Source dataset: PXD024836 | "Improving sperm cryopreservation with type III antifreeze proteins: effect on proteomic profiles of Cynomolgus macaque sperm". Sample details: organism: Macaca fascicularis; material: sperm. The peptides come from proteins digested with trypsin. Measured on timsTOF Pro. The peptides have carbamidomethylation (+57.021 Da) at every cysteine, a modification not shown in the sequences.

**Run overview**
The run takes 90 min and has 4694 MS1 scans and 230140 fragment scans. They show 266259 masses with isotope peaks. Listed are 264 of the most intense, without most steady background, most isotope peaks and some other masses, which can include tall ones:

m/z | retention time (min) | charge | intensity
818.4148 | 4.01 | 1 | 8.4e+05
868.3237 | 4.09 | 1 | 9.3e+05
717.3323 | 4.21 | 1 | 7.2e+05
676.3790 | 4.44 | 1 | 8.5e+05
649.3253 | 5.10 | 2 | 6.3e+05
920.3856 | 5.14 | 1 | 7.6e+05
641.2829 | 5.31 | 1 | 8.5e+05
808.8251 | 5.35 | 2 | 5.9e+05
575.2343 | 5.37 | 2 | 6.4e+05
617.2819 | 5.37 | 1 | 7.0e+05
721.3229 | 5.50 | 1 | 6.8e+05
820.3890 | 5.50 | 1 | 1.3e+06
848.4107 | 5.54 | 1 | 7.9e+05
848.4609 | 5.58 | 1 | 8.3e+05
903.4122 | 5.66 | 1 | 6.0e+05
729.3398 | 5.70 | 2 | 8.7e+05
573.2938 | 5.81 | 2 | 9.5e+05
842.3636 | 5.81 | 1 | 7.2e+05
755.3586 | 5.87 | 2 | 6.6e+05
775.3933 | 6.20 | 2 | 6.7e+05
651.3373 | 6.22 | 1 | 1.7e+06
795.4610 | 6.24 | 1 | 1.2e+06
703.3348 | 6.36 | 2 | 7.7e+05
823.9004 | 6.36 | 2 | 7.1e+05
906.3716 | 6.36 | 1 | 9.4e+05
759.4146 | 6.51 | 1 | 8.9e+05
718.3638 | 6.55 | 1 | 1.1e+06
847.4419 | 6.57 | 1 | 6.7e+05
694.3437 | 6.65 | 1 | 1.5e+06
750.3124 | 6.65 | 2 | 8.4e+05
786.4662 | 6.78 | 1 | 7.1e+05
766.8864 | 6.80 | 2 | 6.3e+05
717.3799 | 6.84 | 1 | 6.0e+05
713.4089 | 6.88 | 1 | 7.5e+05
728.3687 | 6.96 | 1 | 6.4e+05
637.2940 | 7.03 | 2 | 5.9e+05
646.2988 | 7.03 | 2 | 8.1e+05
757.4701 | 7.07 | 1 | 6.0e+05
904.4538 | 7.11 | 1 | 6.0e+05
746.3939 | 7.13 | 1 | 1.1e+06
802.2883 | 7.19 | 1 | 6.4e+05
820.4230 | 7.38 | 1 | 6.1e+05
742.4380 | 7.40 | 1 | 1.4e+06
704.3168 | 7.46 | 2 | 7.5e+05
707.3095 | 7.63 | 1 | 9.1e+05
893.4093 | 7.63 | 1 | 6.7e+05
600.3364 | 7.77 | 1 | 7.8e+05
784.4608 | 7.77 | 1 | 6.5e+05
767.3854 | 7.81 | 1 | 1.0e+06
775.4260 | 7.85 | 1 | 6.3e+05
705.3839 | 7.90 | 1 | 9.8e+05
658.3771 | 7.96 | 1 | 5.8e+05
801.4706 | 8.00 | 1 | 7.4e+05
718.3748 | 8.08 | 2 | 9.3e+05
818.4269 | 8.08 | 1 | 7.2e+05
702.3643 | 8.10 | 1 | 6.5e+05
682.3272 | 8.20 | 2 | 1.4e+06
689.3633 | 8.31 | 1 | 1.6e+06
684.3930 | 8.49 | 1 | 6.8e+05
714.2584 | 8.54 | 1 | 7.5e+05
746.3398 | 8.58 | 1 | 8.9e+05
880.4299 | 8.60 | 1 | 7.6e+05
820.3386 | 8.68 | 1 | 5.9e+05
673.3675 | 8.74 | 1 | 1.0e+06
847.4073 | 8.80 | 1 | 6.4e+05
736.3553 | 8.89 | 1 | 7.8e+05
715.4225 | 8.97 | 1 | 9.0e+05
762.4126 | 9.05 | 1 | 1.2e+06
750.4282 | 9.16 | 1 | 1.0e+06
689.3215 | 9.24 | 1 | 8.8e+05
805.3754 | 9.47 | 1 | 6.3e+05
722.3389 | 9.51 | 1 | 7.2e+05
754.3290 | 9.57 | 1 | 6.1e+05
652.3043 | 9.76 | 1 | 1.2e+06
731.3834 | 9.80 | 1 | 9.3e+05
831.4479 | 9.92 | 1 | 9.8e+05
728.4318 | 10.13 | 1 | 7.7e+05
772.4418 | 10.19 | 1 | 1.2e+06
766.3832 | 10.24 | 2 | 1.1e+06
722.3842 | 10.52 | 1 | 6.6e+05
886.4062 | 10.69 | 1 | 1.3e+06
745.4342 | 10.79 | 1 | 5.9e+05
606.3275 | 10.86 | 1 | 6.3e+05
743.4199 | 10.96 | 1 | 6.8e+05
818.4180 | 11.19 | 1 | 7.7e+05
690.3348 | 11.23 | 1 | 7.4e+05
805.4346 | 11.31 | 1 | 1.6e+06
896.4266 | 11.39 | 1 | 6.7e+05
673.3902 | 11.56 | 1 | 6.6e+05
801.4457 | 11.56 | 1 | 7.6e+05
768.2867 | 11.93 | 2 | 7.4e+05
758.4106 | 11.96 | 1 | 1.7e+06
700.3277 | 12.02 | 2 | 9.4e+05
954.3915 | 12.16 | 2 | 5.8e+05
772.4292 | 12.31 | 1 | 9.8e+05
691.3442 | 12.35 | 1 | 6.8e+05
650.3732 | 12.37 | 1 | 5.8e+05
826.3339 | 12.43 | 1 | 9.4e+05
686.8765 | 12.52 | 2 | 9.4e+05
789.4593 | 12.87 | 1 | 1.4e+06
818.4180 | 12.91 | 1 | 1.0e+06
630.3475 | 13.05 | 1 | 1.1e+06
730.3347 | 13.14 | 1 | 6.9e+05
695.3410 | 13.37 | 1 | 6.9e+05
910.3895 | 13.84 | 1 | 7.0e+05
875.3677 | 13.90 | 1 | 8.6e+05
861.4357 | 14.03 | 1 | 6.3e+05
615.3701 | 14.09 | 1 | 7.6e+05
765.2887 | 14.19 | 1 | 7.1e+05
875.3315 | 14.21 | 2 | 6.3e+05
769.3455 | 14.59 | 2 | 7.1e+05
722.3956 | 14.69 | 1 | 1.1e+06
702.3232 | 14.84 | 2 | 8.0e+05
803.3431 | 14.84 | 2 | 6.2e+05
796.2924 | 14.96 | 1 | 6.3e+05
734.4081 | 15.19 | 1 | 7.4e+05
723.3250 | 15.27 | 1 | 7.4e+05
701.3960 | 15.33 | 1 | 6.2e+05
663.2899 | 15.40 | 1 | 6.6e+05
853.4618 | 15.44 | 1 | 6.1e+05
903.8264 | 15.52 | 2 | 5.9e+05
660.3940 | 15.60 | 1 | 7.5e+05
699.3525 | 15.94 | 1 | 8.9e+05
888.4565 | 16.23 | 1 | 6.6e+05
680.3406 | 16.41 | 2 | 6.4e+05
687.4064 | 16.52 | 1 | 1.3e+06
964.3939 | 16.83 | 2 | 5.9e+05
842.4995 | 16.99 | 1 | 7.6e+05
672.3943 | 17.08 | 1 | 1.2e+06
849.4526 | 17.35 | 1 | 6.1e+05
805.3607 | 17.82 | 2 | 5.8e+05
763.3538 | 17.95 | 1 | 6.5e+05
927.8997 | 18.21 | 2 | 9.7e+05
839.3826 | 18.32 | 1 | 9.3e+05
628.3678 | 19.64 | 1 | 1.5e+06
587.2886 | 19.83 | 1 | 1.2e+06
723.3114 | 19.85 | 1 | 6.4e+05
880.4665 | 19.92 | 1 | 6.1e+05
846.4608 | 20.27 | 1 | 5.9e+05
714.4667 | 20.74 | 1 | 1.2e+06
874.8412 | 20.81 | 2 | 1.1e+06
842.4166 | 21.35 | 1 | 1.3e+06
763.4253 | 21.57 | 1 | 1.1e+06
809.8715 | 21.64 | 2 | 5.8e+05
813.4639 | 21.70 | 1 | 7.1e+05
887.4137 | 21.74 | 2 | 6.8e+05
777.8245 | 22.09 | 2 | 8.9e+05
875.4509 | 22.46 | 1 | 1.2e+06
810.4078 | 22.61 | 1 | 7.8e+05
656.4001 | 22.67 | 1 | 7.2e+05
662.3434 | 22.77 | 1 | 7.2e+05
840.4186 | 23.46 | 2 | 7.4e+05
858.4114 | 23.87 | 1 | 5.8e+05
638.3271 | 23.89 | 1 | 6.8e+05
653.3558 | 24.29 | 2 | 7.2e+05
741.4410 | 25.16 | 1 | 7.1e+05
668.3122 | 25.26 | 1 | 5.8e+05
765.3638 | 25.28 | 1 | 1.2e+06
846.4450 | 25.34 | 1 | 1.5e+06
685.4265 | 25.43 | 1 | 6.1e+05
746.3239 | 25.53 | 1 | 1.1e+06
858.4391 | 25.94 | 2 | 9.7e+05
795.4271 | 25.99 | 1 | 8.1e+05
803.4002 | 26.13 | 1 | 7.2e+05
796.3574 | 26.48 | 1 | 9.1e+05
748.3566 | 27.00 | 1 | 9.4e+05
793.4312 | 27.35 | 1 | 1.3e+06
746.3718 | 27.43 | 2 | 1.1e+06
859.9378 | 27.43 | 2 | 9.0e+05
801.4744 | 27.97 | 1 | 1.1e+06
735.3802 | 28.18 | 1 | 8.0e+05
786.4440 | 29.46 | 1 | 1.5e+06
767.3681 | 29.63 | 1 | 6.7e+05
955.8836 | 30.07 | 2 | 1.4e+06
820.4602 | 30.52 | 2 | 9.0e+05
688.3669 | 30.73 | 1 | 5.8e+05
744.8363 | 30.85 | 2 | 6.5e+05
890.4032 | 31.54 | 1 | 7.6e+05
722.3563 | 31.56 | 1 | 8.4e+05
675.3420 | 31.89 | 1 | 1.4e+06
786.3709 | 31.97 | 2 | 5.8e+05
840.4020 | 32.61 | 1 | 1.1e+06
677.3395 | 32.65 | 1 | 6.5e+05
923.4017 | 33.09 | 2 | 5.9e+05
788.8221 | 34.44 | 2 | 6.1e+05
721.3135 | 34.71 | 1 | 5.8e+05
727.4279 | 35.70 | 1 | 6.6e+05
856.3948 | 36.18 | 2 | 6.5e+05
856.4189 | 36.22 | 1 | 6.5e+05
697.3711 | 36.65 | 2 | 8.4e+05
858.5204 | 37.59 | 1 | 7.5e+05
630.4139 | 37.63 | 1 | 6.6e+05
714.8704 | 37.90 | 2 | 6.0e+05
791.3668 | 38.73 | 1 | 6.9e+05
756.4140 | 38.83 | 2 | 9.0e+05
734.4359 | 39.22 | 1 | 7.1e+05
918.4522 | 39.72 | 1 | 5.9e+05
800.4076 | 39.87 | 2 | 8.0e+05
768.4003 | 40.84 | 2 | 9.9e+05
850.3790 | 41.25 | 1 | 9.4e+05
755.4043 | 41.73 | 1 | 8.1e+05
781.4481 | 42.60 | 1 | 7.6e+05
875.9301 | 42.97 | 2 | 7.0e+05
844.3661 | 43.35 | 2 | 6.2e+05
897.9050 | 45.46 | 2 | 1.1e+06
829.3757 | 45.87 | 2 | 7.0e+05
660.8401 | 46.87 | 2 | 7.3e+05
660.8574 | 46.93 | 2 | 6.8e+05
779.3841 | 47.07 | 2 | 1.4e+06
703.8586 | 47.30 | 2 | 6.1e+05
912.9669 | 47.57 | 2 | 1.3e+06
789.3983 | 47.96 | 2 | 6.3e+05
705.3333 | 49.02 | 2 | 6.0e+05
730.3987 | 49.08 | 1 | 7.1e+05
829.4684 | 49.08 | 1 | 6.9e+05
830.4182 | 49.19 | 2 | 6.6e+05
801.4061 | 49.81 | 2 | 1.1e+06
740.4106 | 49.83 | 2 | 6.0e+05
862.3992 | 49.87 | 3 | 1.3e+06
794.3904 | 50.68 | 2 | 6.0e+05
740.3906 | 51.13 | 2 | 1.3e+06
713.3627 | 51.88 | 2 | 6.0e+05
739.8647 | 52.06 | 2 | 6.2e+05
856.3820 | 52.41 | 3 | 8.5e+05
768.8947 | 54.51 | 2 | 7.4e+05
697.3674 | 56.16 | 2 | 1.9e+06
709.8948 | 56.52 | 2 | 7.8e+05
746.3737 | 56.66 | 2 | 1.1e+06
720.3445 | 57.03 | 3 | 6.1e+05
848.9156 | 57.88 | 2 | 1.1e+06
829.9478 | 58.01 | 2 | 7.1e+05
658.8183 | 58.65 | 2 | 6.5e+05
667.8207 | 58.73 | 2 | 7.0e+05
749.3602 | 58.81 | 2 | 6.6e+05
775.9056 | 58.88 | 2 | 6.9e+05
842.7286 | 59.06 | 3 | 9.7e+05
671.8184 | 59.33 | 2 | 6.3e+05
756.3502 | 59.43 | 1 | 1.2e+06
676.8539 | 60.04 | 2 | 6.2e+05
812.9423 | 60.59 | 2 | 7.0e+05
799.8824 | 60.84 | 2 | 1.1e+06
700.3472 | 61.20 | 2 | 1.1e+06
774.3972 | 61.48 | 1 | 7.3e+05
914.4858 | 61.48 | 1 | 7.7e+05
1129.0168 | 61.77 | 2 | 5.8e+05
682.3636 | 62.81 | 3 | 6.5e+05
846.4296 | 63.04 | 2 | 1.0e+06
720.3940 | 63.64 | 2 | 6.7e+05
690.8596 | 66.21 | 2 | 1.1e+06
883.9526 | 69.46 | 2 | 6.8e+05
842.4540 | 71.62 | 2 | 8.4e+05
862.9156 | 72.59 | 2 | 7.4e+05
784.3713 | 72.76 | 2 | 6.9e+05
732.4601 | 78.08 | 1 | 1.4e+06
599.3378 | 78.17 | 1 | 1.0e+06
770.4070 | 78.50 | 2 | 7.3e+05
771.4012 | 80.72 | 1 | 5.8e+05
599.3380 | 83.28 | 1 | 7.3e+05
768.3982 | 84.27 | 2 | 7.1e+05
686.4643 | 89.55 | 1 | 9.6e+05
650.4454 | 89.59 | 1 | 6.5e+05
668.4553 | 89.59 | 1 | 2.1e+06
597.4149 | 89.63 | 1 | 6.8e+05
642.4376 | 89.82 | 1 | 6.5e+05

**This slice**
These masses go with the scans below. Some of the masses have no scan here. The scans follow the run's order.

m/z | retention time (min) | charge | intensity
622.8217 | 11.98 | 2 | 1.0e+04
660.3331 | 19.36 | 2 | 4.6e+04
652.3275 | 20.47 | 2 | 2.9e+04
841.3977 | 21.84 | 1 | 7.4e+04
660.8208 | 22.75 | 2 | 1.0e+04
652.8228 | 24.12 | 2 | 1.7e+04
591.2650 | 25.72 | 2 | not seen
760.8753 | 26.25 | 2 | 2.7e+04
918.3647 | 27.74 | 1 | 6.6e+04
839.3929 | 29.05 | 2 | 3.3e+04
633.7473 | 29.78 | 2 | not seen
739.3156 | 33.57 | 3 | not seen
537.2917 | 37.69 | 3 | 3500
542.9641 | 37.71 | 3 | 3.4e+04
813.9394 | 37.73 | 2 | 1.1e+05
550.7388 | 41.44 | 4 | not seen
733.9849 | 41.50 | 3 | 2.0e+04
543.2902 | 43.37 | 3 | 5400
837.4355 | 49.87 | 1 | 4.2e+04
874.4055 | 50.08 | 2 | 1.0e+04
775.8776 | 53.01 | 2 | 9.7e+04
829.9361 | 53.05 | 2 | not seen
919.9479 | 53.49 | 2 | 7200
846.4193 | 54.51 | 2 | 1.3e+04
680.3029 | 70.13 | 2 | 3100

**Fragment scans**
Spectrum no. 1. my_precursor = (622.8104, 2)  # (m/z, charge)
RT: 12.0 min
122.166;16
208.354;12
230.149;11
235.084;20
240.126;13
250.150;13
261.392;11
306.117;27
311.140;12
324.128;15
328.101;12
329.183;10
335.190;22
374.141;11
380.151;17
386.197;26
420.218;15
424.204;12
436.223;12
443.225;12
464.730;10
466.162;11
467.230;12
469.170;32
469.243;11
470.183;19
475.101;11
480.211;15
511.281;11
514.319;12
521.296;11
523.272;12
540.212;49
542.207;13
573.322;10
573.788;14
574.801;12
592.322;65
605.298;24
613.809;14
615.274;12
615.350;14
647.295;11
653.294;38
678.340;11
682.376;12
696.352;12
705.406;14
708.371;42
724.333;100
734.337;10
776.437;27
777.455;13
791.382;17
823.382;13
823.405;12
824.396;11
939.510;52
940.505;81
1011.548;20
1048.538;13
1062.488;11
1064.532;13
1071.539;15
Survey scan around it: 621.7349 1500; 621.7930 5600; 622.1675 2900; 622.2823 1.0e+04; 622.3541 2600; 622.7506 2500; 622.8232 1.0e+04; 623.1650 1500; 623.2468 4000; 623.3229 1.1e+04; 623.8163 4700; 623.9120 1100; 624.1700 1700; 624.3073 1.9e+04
Explained peaks:
724.33: b7
592.32: y6
939.51: y9
540.21: b5
653.29: b6
469.17: b4
306.12: b3
776.44: y8
335.19: y3
235.08: b2
705.41: y7
613.81: p-H2O²⁺
823.41: b8
230.15: y2-H2O
521.30: y5
Assignment: D[-18.0106]HAYALAVSSTK
Assignment confidence: strong

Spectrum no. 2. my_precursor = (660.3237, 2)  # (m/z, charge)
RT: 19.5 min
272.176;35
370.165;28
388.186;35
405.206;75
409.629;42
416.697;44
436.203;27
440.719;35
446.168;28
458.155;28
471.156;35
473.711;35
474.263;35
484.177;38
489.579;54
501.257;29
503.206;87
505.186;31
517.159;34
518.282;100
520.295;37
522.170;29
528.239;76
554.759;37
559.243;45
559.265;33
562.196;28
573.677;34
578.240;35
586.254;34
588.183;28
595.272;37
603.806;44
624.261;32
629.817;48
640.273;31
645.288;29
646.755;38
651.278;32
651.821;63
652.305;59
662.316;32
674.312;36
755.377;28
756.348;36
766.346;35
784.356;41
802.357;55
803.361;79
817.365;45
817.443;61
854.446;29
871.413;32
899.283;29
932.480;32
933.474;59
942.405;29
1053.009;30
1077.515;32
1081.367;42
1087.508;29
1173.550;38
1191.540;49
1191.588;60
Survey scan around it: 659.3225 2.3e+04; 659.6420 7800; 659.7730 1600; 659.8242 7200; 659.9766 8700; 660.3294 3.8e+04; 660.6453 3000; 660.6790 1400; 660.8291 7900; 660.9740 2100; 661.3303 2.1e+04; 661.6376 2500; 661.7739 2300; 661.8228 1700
Explained peaks:
503.21: b5
405.21: y4
651.82: p-NH3²⁺
817.44: y7
784.36: b7-H2O
1173.55: b11
388.19: b4
932.48: y8
501.26: y5-NH3
446.17: internal-GSDW
370.17: b4-H2O
Assignment: KDGSDWILNGSK
Assignment confidence: strong

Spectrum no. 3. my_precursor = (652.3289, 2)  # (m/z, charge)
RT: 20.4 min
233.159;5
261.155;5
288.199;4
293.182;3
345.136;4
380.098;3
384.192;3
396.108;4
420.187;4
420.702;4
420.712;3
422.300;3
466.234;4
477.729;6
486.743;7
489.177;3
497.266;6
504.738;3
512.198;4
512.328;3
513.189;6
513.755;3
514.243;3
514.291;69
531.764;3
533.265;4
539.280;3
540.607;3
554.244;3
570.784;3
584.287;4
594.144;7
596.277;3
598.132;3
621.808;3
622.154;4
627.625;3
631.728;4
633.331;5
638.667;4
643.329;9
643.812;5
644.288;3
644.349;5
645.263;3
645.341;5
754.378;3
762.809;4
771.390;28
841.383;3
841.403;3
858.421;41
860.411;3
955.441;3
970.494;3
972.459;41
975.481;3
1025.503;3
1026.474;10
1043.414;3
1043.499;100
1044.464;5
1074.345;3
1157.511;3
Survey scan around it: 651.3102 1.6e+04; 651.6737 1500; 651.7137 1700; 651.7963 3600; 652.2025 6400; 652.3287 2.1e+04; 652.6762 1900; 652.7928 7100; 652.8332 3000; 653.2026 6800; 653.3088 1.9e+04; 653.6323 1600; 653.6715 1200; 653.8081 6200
Explained peaks:
1043.50: y9
514.29: y4
972.46: y8
858.42: y7
771.39: y6
1026.47: y9-NH3
643.33: y5
477.73: y8-H2O²⁺
497.27: y4-NH3
233.16: a2
643.81: p-NH3²⁺
261.16: b2
288.20: y2
533.27: b5
345.14: internal-SQE
955.44: y8-NH3
420.71: y7-H2O²⁺
Assignment: FIANSQEPEIR
Assignment confidence: very strong

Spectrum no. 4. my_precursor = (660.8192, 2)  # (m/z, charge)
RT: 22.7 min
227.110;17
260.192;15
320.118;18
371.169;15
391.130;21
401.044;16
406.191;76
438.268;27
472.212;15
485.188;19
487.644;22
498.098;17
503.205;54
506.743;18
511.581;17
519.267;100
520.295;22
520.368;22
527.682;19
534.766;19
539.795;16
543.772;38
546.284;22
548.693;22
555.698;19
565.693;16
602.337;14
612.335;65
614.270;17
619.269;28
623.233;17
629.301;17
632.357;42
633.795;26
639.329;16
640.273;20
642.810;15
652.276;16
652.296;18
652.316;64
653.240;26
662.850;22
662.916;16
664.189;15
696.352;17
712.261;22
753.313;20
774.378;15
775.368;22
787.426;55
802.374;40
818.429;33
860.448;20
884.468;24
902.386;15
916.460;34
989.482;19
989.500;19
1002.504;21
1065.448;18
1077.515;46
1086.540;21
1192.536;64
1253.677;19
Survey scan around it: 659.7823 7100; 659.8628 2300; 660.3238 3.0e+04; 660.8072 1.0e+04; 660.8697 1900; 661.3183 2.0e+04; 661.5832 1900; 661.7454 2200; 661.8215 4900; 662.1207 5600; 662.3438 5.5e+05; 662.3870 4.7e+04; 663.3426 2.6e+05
Compared with scan 2, the neutral mass is about 0.99 Da heavier. Recurring here: scan 2's b5. Shifted by that mass: that scan's y4 to 406.19, y7 to 818.43.
Explained peaks:
519.27: y5
406.19: y4
1192.54: y11
652.32: p-NH3²⁺
503.21: b5
1077.52: y10
632.36: y6
802.37: b7
818.43: y7
485.19: b5-H2O
506.74: b9-H2O²⁺
Assignment: KDGSDWILN[+0.9840]GSK
Assignment confidence: moderate

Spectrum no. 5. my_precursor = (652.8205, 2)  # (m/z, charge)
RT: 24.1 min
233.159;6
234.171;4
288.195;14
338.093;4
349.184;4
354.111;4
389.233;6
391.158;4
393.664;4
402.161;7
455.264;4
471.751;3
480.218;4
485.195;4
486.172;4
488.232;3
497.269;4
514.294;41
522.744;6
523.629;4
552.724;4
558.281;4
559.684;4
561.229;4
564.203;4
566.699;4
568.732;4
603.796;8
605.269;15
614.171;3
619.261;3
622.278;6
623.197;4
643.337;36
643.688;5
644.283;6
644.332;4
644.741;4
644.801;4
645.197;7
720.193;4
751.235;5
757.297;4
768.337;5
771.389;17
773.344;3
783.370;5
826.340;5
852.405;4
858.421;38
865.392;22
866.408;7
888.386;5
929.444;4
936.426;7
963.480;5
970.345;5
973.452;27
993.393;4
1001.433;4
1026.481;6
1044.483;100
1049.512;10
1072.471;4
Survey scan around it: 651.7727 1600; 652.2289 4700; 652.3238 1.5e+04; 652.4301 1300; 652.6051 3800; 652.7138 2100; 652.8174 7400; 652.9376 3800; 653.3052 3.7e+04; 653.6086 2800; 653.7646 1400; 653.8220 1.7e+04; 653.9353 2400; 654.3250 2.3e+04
Relative to scan 3, this peptide measures about 0.98 Da heavier. Shared peaks include scan 3's y4, y5, y6 and y7. Moved by the same mass: that scan's y8 to 973.45, y9 to 1044.48.
Explained peaks:
1044.48: y9
514.29: y4
858.42: y7
643.34: y5
973.45: y8
771.39: y6
233.16: a2
1026.48: y9-H2O
522.74: y9²⁺
497.27: y4-NH3
773.34: b7-H2O
Assignment: FIAN[+0.9840]SQEPEIR
Assignment confidence: very strong

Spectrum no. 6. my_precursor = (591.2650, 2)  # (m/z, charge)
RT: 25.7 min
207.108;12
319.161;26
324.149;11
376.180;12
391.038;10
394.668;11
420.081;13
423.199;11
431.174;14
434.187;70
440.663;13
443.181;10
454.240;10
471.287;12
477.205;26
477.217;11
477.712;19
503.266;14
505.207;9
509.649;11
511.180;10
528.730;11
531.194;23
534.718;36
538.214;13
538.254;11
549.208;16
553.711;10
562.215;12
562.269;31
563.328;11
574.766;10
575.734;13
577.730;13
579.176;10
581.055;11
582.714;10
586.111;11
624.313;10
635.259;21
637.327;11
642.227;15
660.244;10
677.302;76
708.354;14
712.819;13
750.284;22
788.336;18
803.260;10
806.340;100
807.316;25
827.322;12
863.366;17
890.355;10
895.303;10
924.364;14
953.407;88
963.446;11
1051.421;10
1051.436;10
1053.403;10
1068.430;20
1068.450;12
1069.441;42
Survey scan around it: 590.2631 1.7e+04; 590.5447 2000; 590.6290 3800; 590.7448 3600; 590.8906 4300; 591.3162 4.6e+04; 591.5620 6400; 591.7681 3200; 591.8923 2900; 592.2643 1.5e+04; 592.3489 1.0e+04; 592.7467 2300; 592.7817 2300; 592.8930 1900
Explained peaks:
806.34: y7
953.41: y8
677.30: y6
434.19: y4
534.72: y9²⁺
562.27: y5
319.16: y3
788.34: y7-H2O
863.37: b7
1068.45: y9
376.18: b3
477.22: y8²⁺
394.67: y7-H2O²⁺
1051.42: y9-NH3
Assignment: LDFEDKDGDK
Assignment confidence: very strong

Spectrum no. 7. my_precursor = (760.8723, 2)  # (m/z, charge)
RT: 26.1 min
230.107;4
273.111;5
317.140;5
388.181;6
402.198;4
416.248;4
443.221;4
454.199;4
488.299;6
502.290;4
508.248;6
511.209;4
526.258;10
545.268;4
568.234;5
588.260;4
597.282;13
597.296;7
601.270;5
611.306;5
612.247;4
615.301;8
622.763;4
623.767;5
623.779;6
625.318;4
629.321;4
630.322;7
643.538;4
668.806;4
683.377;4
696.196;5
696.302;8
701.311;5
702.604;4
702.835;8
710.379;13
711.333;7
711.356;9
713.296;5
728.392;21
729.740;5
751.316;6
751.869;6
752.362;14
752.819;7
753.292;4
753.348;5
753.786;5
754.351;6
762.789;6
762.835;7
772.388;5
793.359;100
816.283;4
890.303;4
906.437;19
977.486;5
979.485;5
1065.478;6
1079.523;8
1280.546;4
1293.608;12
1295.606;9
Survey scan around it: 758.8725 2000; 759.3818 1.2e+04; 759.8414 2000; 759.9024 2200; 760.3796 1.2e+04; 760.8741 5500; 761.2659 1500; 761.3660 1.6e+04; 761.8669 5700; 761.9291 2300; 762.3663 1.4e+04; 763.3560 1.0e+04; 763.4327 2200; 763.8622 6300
Explained peaks:
793.36: y8
728.39: b8
906.44: y9
752.36: p-NH3²⁺
710.38: b8-H2O
1293.61: y14
526.26: b6-H2O
711.36: y15²⁺
615.30: b7
702.84: y15-NH3²⁺
696.30: y7
597.30: b7-H2O
751.87: p-H2O²⁺
977.49: y10
443.22: b5
Assignment: VQGGTTAIPGAFGCGK
Assignment confidence: strong

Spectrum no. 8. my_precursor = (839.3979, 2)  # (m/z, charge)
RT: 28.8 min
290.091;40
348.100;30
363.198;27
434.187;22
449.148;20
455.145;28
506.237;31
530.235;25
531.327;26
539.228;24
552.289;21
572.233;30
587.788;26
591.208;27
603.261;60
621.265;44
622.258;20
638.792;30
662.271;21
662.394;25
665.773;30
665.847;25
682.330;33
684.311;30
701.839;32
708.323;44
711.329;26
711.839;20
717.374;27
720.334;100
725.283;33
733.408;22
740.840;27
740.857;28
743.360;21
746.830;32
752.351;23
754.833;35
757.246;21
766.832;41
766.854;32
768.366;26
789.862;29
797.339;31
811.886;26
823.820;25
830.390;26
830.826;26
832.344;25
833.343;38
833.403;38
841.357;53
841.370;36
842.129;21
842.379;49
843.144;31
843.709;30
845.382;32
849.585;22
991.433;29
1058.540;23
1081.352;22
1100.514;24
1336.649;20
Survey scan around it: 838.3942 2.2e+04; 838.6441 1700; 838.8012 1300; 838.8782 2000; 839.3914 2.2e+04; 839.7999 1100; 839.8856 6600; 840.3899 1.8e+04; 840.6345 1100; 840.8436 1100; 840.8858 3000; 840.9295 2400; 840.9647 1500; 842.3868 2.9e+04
Explained peaks:
720.33: y6
603.26: y5-H2O
621.27: y5
708.32: b7
833.40: y7
845.38: b8
506.24: y4
830.39: p-H2O²⁺
752.35: y13-H2O²⁺
Assignment: GVGVEHEHLVDCAQK
Assignment confidence: weak

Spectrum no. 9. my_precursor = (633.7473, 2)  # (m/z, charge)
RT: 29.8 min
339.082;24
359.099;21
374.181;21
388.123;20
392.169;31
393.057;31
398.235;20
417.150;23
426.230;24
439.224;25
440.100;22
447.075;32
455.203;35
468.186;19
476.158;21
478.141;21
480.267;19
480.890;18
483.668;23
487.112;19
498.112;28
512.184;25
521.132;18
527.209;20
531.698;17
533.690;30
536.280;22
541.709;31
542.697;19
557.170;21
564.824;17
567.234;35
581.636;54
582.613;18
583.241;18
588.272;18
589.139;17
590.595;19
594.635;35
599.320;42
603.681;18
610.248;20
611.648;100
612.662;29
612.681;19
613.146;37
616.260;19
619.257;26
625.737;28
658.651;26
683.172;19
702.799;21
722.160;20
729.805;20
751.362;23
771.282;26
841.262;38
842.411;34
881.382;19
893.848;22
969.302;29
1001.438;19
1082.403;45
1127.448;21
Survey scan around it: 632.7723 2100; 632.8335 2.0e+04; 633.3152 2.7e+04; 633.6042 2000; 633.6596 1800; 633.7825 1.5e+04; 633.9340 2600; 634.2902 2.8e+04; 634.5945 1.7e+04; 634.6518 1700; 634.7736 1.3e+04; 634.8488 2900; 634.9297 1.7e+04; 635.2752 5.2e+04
Explained peaks: no assignments
Assignment: no peptide assigned

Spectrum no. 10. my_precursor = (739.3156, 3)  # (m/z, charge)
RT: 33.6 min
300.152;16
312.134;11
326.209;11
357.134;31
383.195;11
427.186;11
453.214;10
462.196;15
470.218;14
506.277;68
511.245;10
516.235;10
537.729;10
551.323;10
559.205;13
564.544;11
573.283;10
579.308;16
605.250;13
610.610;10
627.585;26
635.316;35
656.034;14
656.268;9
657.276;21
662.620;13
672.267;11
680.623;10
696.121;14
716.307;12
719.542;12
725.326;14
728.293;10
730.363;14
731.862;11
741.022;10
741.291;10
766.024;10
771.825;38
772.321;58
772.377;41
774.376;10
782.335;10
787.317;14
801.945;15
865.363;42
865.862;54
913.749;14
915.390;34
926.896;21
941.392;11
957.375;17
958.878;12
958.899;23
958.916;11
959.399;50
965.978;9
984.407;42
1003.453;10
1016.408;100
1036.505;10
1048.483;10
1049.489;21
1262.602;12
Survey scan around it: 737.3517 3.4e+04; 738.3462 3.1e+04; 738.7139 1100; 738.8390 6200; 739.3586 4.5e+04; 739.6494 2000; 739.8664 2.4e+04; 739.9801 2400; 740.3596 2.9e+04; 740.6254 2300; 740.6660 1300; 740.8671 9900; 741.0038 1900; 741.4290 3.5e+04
Explained peaks:
1016.41: y16²⁺
506.28: y4
772.32: y12²⁺ 13C
959.40: y15²⁺ 13C
984.41: y16-CH4SO²⁺
772.38: y6
771.83: y12²⁺
635.32: y5
958.90: y15²⁺
926.90: y15-CH4SO²⁺
300.15: b3
462.20: internal-STWS
470.22: b5-H2O
516.24: y8-NH3²⁺
1048.48: y8
Assignment: ALDSTWSMM[+15.9949]EFEHEPHPR
Assignment confidence: weak
Close rivals: ALDSTWSM[+15.9949]MEFEHEPHPR - weak

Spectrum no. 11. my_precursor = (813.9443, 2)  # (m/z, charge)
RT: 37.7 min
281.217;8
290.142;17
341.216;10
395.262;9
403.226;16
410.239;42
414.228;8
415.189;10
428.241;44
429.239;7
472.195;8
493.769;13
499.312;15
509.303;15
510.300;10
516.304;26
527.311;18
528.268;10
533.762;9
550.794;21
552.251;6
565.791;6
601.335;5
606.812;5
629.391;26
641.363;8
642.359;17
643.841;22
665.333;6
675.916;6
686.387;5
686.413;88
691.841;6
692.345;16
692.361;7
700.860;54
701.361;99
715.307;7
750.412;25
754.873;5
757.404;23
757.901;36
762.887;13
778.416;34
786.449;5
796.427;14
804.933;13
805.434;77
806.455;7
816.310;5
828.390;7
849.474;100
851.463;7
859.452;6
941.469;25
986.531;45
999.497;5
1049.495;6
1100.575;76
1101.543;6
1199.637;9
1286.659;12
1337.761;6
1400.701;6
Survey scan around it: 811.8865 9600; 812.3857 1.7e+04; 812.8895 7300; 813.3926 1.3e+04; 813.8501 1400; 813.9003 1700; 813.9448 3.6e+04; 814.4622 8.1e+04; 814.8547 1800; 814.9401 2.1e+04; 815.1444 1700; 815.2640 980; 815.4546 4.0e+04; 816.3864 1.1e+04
Explained peaks:
849.47: y7
686.41: y6
805.43: p-NH3²⁺
1100.58: y9
700.86: y12²⁺
986.53: y8
428.24: b4
410.24: b4-H2O
757.90: y13²⁺ 13C
778.42: b7
629.39: y5
516.30: y4
941.47: b8
757.40: y13²⁺
643.84: y11²⁺
550.79: y9²⁺
527.31: b5
290.14: y2
403.23: y3
509.30: b5-H2O
804.93: p-H2O²⁺
493.77: y8²⁺
1286.66: y11
341.22: b3
415.19: internal-NSVN
1199.64: y10
414.23: internal-INSV
641.36: b6
692.36: y12-NH3²⁺
1337.76: b12
1400.70: y12
Assignment: LINSVNHYGLLIDR
Assignment confidence: very strong

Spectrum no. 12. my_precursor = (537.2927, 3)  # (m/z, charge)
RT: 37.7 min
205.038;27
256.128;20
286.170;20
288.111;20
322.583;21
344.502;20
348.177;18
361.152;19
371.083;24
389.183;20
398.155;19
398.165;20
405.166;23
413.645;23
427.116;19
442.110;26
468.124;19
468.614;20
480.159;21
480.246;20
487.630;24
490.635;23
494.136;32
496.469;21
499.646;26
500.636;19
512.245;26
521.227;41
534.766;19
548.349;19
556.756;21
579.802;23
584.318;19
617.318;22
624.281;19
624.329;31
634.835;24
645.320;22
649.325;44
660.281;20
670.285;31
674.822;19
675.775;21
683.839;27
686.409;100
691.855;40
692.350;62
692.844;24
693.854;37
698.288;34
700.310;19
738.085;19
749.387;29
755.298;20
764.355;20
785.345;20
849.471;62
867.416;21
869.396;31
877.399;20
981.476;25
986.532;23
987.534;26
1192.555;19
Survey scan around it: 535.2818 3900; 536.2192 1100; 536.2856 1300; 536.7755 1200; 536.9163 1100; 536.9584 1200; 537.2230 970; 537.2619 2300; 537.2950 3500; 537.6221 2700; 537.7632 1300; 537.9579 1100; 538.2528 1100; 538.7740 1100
Explained peaks:
686.41: y6
692.35: y12²⁺
849.47: y7
624.33: b6
683.84: y12-NH3²⁺
987.53: y8 13C
981.48: b9
634.84: y11-H2O²⁺
986.53: y8
398.17: internal-N[-17.0265]SVN
Assignment: LIN[-17.0265]SVNHYGLLIDR
Assignment confidence: very weak
Close rivals: LINSVN[-17.0265]HYGLLIDR - very weak

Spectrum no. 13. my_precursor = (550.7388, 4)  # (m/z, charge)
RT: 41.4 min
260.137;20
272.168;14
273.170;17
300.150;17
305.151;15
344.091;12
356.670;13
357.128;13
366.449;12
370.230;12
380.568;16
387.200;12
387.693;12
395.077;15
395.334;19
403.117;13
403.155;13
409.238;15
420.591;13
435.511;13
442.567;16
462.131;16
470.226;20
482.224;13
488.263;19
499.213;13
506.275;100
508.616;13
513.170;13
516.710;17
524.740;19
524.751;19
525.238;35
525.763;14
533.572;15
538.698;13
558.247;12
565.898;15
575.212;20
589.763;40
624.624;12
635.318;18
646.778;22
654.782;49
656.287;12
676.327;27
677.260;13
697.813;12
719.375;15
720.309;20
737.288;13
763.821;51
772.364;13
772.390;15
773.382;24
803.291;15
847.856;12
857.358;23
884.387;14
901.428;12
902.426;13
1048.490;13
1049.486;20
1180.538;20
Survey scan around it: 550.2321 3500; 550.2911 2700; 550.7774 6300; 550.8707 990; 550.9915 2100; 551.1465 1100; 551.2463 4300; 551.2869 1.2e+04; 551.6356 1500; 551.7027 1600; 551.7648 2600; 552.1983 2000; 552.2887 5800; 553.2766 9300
Explained peaks:
506.28: y4
763.82: y12²⁺
654.78: y10²⁺
470.23: b5-H2O
720.31: y11²⁺
524.75: y8²⁺
635.32: y5
300.15: b3
772.39: y6
409.24: y3
272.17: y2
884.39: y7-NH3
902.43: y7 13C
1048.49: y8
656.29: b6-H2O
901.43: y7
847.86: b14²⁺
Assignment: ALDSTWSMMEFEHEPHPR
Assignment confidence: very strong

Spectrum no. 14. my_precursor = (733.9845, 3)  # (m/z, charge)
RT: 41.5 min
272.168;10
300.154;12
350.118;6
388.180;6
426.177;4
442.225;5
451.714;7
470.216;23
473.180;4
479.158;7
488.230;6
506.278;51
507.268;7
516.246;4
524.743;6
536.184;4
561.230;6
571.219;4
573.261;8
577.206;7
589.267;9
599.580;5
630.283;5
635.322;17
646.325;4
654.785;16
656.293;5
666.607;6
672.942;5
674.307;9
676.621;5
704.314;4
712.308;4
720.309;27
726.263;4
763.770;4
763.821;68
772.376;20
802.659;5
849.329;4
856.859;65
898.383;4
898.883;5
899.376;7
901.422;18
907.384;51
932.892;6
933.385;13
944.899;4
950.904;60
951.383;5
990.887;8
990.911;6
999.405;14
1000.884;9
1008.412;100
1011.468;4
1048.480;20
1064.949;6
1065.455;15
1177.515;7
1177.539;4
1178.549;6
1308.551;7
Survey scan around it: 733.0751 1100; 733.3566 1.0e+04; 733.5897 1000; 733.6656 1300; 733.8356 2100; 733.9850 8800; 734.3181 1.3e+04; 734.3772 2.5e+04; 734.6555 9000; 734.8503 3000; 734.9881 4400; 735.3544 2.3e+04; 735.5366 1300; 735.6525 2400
The same neutral mass as scan 13, in a different charge state and at about the same time. The peaks in common include that scan's y5, y6, y7, y8, y8²⁺, y10²⁺, y11²⁺ and y12²⁺.
Explained peaks:
1008.41: y16²⁺
763.82: y12²⁺
856.86: y13²⁺
950.90: y15²⁺
506.28: y4
907.38: y14²⁺
720.31: y11²⁺
470.22: b5-H2O
1048.48: y8
772.38: y6
901.42: y7
635.32: y5
654.79: y10²⁺
999.41: y16-H2O²⁺
300.15: b3
272.17: y2
589.27: y9²⁺
674.31: b6
479.16: internal-SMME
1177.52: y9
350.12: internal-SMM
488.23: b5
524.74: y8²⁺
1064.95: y17²⁺
898.88: y14-H2O²⁺ 13C
656.29: b6-H2O
898.38: y14-H2O²⁺
Assignment: ALDSTWSMMEFEHEPHPR
Assignment confidence: very strong

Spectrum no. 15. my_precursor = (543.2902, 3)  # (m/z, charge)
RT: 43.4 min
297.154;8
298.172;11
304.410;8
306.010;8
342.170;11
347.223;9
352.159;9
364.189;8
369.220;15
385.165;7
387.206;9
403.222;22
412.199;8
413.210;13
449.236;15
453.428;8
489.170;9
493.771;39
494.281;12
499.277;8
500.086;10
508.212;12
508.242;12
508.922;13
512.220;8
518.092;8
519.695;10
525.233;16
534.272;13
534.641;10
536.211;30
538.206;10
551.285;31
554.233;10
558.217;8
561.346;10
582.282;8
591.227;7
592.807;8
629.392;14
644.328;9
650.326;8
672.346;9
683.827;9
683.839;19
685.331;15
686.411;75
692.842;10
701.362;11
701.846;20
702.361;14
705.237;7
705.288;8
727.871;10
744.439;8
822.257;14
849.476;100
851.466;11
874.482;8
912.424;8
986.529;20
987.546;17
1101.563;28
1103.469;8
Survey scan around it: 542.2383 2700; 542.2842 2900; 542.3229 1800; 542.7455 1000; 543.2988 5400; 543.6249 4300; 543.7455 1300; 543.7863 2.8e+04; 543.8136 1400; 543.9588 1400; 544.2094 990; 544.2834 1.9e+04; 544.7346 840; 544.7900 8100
Against scan 11, the neutral mass is about 0.97 Da heavier. Recurring here: that scan's y3, y5, y6, y7, y8 and y8²⁺. Shifted by that mass, divided by the ion's charge: scan 11's y9 to 1101.56, y9²⁺ to 551.29, y11²⁺ to 644.33, y12²⁺ to 701.36.
Explained peaks:
849.48: y7
686.41: y6
493.77: y8²⁺
551.29: y9²⁺
1101.56: y9
403.22: y3
986.53: y8
629.39: y5
701.36: y12²⁺
692.84: y12-NH3²⁺
644.33: y11²⁺
352.16: internal-VN[+0.9840]H
499.28: y4-NH3
Assignment: LINSVN[+0.9840]HYGLLIDR
Assignment confidence: very strong

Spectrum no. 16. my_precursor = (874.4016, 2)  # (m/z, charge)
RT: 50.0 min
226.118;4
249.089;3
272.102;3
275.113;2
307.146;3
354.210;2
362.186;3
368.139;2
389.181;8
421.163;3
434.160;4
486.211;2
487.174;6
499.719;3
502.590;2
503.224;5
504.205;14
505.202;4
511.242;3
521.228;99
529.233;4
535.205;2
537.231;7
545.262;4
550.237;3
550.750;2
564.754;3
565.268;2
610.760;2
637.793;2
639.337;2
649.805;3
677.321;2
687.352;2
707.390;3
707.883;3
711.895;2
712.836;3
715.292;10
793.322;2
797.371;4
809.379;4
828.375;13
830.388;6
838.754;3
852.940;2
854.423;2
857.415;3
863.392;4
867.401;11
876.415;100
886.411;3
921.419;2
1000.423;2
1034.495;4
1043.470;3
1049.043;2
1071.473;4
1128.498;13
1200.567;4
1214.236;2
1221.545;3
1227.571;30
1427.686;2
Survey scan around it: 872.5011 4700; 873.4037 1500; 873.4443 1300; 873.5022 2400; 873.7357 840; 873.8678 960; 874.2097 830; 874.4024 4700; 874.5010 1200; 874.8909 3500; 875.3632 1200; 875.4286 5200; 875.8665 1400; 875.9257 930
Explained peaks:
521.23: y4
1227.57: b11
504.21: y4-NH3
828.38: b7
1128.50: b10
867.40: b8-H2O
715.29: b6
863.39: y7
1071.47: b9
529.23: b4
564.75: b10²⁺
677.32: y6
Assignment: HEYVGEIGWGVPQYN
Assignment confidence: very strong

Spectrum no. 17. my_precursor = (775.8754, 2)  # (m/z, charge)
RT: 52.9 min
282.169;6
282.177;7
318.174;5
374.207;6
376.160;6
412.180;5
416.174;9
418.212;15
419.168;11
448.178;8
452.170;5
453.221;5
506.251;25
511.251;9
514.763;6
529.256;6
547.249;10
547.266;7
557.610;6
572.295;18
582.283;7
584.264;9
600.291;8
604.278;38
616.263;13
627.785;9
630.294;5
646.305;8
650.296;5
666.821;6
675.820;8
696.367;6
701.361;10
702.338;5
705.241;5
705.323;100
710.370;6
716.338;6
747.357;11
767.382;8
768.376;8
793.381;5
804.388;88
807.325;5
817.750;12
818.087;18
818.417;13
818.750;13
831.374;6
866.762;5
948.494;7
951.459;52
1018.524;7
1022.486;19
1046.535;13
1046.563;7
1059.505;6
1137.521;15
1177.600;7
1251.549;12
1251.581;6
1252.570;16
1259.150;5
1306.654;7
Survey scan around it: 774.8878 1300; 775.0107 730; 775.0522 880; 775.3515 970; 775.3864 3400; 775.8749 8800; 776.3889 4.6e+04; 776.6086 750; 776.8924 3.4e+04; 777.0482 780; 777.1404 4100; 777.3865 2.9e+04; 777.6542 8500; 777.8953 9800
Explained peaks: no assignments
Assignment: unknown

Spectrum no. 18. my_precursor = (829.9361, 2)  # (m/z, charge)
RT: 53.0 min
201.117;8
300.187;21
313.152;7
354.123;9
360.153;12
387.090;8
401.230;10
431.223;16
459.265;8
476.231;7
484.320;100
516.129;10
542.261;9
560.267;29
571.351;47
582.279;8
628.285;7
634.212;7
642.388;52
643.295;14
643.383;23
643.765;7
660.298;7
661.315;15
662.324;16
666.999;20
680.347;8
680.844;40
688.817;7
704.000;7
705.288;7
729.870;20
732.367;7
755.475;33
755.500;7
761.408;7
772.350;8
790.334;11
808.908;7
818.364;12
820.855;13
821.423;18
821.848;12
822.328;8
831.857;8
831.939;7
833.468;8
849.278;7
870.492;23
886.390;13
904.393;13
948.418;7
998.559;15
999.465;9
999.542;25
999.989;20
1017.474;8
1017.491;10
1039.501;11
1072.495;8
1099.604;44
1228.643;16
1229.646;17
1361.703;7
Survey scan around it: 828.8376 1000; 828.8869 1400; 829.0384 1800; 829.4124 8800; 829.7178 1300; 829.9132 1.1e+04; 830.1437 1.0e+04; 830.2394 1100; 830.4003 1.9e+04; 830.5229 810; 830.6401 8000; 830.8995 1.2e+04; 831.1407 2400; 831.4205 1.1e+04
Explained peaks:
484.32: y4
642.39: y6
571.35: y5
1099.60: y10
755.48: y7
560.27: b5
870.49: y8
300.19: b3
729.87: y13²⁺
821.42: p-NH3²⁺
1229.65: y11 13C
1228.64: y11
431.22: b4
998.56: y9
661.32: b6
643.30: b6-H2O
904.39: b8
886.39: b8-H2O
360.15: internal-VME
1017.49: b9
542.26: b5-H2O
999.47: b9-H2O
772.35: b7-NH3
680.35: y12²⁺
Assignment: SLVMETQDLASPVLR
Assignment confidence: moderate
Close rivals: SIVMETQDLASPVLR - very weak

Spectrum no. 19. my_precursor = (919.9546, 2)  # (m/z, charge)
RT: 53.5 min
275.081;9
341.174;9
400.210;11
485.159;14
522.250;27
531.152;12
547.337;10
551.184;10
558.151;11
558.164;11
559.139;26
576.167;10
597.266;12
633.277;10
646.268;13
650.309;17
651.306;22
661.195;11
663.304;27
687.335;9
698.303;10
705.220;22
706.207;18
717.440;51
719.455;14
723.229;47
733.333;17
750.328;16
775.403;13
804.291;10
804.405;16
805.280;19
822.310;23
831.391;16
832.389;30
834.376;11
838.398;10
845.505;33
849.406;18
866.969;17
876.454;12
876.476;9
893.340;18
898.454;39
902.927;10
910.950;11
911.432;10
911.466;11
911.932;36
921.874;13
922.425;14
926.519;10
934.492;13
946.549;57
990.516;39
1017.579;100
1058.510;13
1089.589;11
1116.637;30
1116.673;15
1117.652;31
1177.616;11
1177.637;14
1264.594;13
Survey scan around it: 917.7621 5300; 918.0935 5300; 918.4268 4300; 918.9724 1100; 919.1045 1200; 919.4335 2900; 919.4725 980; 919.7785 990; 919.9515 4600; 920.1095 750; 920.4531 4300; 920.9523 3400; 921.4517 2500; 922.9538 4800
Explained peaks:
1017.58: y10
946.55: y9
717.44: y7
723.23: b6
845.51: y8
559.14: b5-NH3
822.31: b7
705.22: b6-H2O
805.28: b7-NH3
893.34: b8
706.21: b6-NH3
1116.67: y11
910.95: p-H2O²⁺
558.16: b5-H2O
804.29: b7-H2O
911.43: p-NH3²⁺
576.17: b5
547.34: y5
Assignment: EGDCNFVATQGISSIIK
Assignment confidence: strong

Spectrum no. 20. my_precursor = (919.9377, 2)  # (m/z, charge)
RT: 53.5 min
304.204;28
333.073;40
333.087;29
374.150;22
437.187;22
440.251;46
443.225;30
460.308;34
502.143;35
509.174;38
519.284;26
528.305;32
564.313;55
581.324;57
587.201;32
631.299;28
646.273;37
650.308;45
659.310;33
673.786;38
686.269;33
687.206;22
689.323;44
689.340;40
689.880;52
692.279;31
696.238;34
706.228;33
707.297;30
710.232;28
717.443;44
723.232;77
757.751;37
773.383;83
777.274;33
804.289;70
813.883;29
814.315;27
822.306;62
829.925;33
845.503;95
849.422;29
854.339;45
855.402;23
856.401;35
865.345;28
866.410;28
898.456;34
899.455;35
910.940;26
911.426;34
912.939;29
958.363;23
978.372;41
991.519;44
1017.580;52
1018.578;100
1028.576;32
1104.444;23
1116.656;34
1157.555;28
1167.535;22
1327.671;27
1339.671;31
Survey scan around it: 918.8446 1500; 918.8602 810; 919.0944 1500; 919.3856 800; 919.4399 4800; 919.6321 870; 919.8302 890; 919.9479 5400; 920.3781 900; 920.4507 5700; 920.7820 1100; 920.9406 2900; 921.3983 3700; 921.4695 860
Same precursor as scan 19 and at about the same time. Shared peaks include scan 19's b6, b7, y7, y8, y10 and y11.
Explained peaks:
845.50: y8
723.23: b6
804.29: b7-H2O
822.31: b7
1017.58: y10
717.44: y7
460.31: y4
911.43: p-NH3²⁺
1116.66: y11
910.94: p-H2O²⁺
1104.44: b10-H2O
Assignment: EGDCNFVATQGISSIIK
Assignment confidence: strong

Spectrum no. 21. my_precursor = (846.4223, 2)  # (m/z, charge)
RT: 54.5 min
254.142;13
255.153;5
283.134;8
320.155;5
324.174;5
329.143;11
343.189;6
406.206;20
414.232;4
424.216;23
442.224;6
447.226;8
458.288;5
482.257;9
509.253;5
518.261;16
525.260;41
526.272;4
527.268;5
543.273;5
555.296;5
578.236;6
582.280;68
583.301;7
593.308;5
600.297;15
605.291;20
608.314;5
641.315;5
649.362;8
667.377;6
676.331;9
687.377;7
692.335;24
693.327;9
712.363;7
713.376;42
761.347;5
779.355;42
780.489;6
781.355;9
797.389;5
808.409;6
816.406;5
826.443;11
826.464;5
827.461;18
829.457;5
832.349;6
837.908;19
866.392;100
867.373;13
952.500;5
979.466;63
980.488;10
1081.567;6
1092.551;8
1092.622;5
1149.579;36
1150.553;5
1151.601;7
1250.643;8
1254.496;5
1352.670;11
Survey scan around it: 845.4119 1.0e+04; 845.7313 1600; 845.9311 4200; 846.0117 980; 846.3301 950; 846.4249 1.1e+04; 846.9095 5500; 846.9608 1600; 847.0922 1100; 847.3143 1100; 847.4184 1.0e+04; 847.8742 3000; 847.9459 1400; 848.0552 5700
Explained peaks:
866.39: y9
582.28: b6-H2O
979.47: y10
713.38: b7
779.36: y8
525.26: b5-H2O
1149.58: y12
692.34: y7
424.22: b4-H2O
605.29: y6
837.91: p-NH3²⁺
518.26: y5
600.30: b6
676.33: y14²⁺
447.23: y4
1092.55: y11
1250.64: y13
442.22: b4
761.35: y8-H2O
826.46: b8
543.27: b5
414.23: a4
Assignment: [+43.0058]-PLSTTGILSSSSAASNR
Assignment confidence: strong

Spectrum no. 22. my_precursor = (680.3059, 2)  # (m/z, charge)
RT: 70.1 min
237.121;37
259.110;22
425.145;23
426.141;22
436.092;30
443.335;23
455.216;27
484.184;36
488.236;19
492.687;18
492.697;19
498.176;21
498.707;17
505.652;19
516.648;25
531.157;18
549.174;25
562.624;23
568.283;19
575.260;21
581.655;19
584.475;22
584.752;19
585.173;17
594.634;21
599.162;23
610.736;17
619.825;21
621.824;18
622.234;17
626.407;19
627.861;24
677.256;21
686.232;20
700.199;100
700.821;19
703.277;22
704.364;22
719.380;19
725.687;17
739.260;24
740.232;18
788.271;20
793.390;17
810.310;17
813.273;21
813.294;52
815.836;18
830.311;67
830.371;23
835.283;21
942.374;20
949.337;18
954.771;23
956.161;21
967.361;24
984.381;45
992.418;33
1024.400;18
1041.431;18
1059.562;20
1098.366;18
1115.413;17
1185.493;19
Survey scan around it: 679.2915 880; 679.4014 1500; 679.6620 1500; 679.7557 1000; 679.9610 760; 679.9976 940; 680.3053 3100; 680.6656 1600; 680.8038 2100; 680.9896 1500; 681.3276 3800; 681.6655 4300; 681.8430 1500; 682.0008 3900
Explained peaks:
700.20: b5
813.29: b6
984.38: b7
237.12: a2
484.18: b7-NH3²⁺
436.09: internal-CCD
549.17: internal-CCDL
967.36: b7-NH3
425.15: b3
492.70: b7²⁺
585.17: b4
1115.41: b8
Assignment: TYCCDLK[+43.0058]MLI
Assignment confidence: strong

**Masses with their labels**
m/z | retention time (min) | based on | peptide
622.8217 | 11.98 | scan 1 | D[-18.0106]HAYALAVSSTK
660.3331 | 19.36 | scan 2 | KDGSDWILNGSK
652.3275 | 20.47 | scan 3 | FIANSQEPEIR
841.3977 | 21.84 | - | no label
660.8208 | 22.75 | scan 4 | KDGSDWILN[+0.9840]GSK (uncertain)
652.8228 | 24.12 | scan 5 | FIAN[+0.9840]SQEPEIR
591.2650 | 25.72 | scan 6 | LDFEDKDGDK
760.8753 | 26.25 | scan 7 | VQGGTTAIPGAFGCGK
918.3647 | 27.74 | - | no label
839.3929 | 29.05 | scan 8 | GVGVEHEHLVDCAQK (uncertain)
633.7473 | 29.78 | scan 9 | no label
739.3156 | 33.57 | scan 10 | ALDSTWSMM[+15.9949]EFEHEPHPR (site uncertain)
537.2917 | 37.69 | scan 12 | LIN[-17.0265]SVNHYGLLIDR (only a guess)
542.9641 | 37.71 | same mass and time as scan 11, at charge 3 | LINSVNHYGLLIDR
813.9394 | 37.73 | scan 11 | LINSVNHYGLLIDR
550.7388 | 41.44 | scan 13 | ALDSTWSMMEFEHEPHPR
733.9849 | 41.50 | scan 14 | ALDSTWSMMEFEHEPHPR
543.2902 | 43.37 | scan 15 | LINSVN[+0.9840]HYGLLIDR
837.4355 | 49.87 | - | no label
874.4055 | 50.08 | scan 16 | HEYVGEIGWGVPQYN
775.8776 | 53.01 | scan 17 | no label
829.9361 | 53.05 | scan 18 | SLVMETQDLASPVLR (I or L uncertain)
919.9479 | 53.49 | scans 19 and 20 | EGDCNFVATQGISSIIK
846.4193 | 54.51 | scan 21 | [+43.0058]-PLSTTGILSSSSAASNR
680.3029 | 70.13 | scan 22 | TYCCDLK[+43.0058]MLI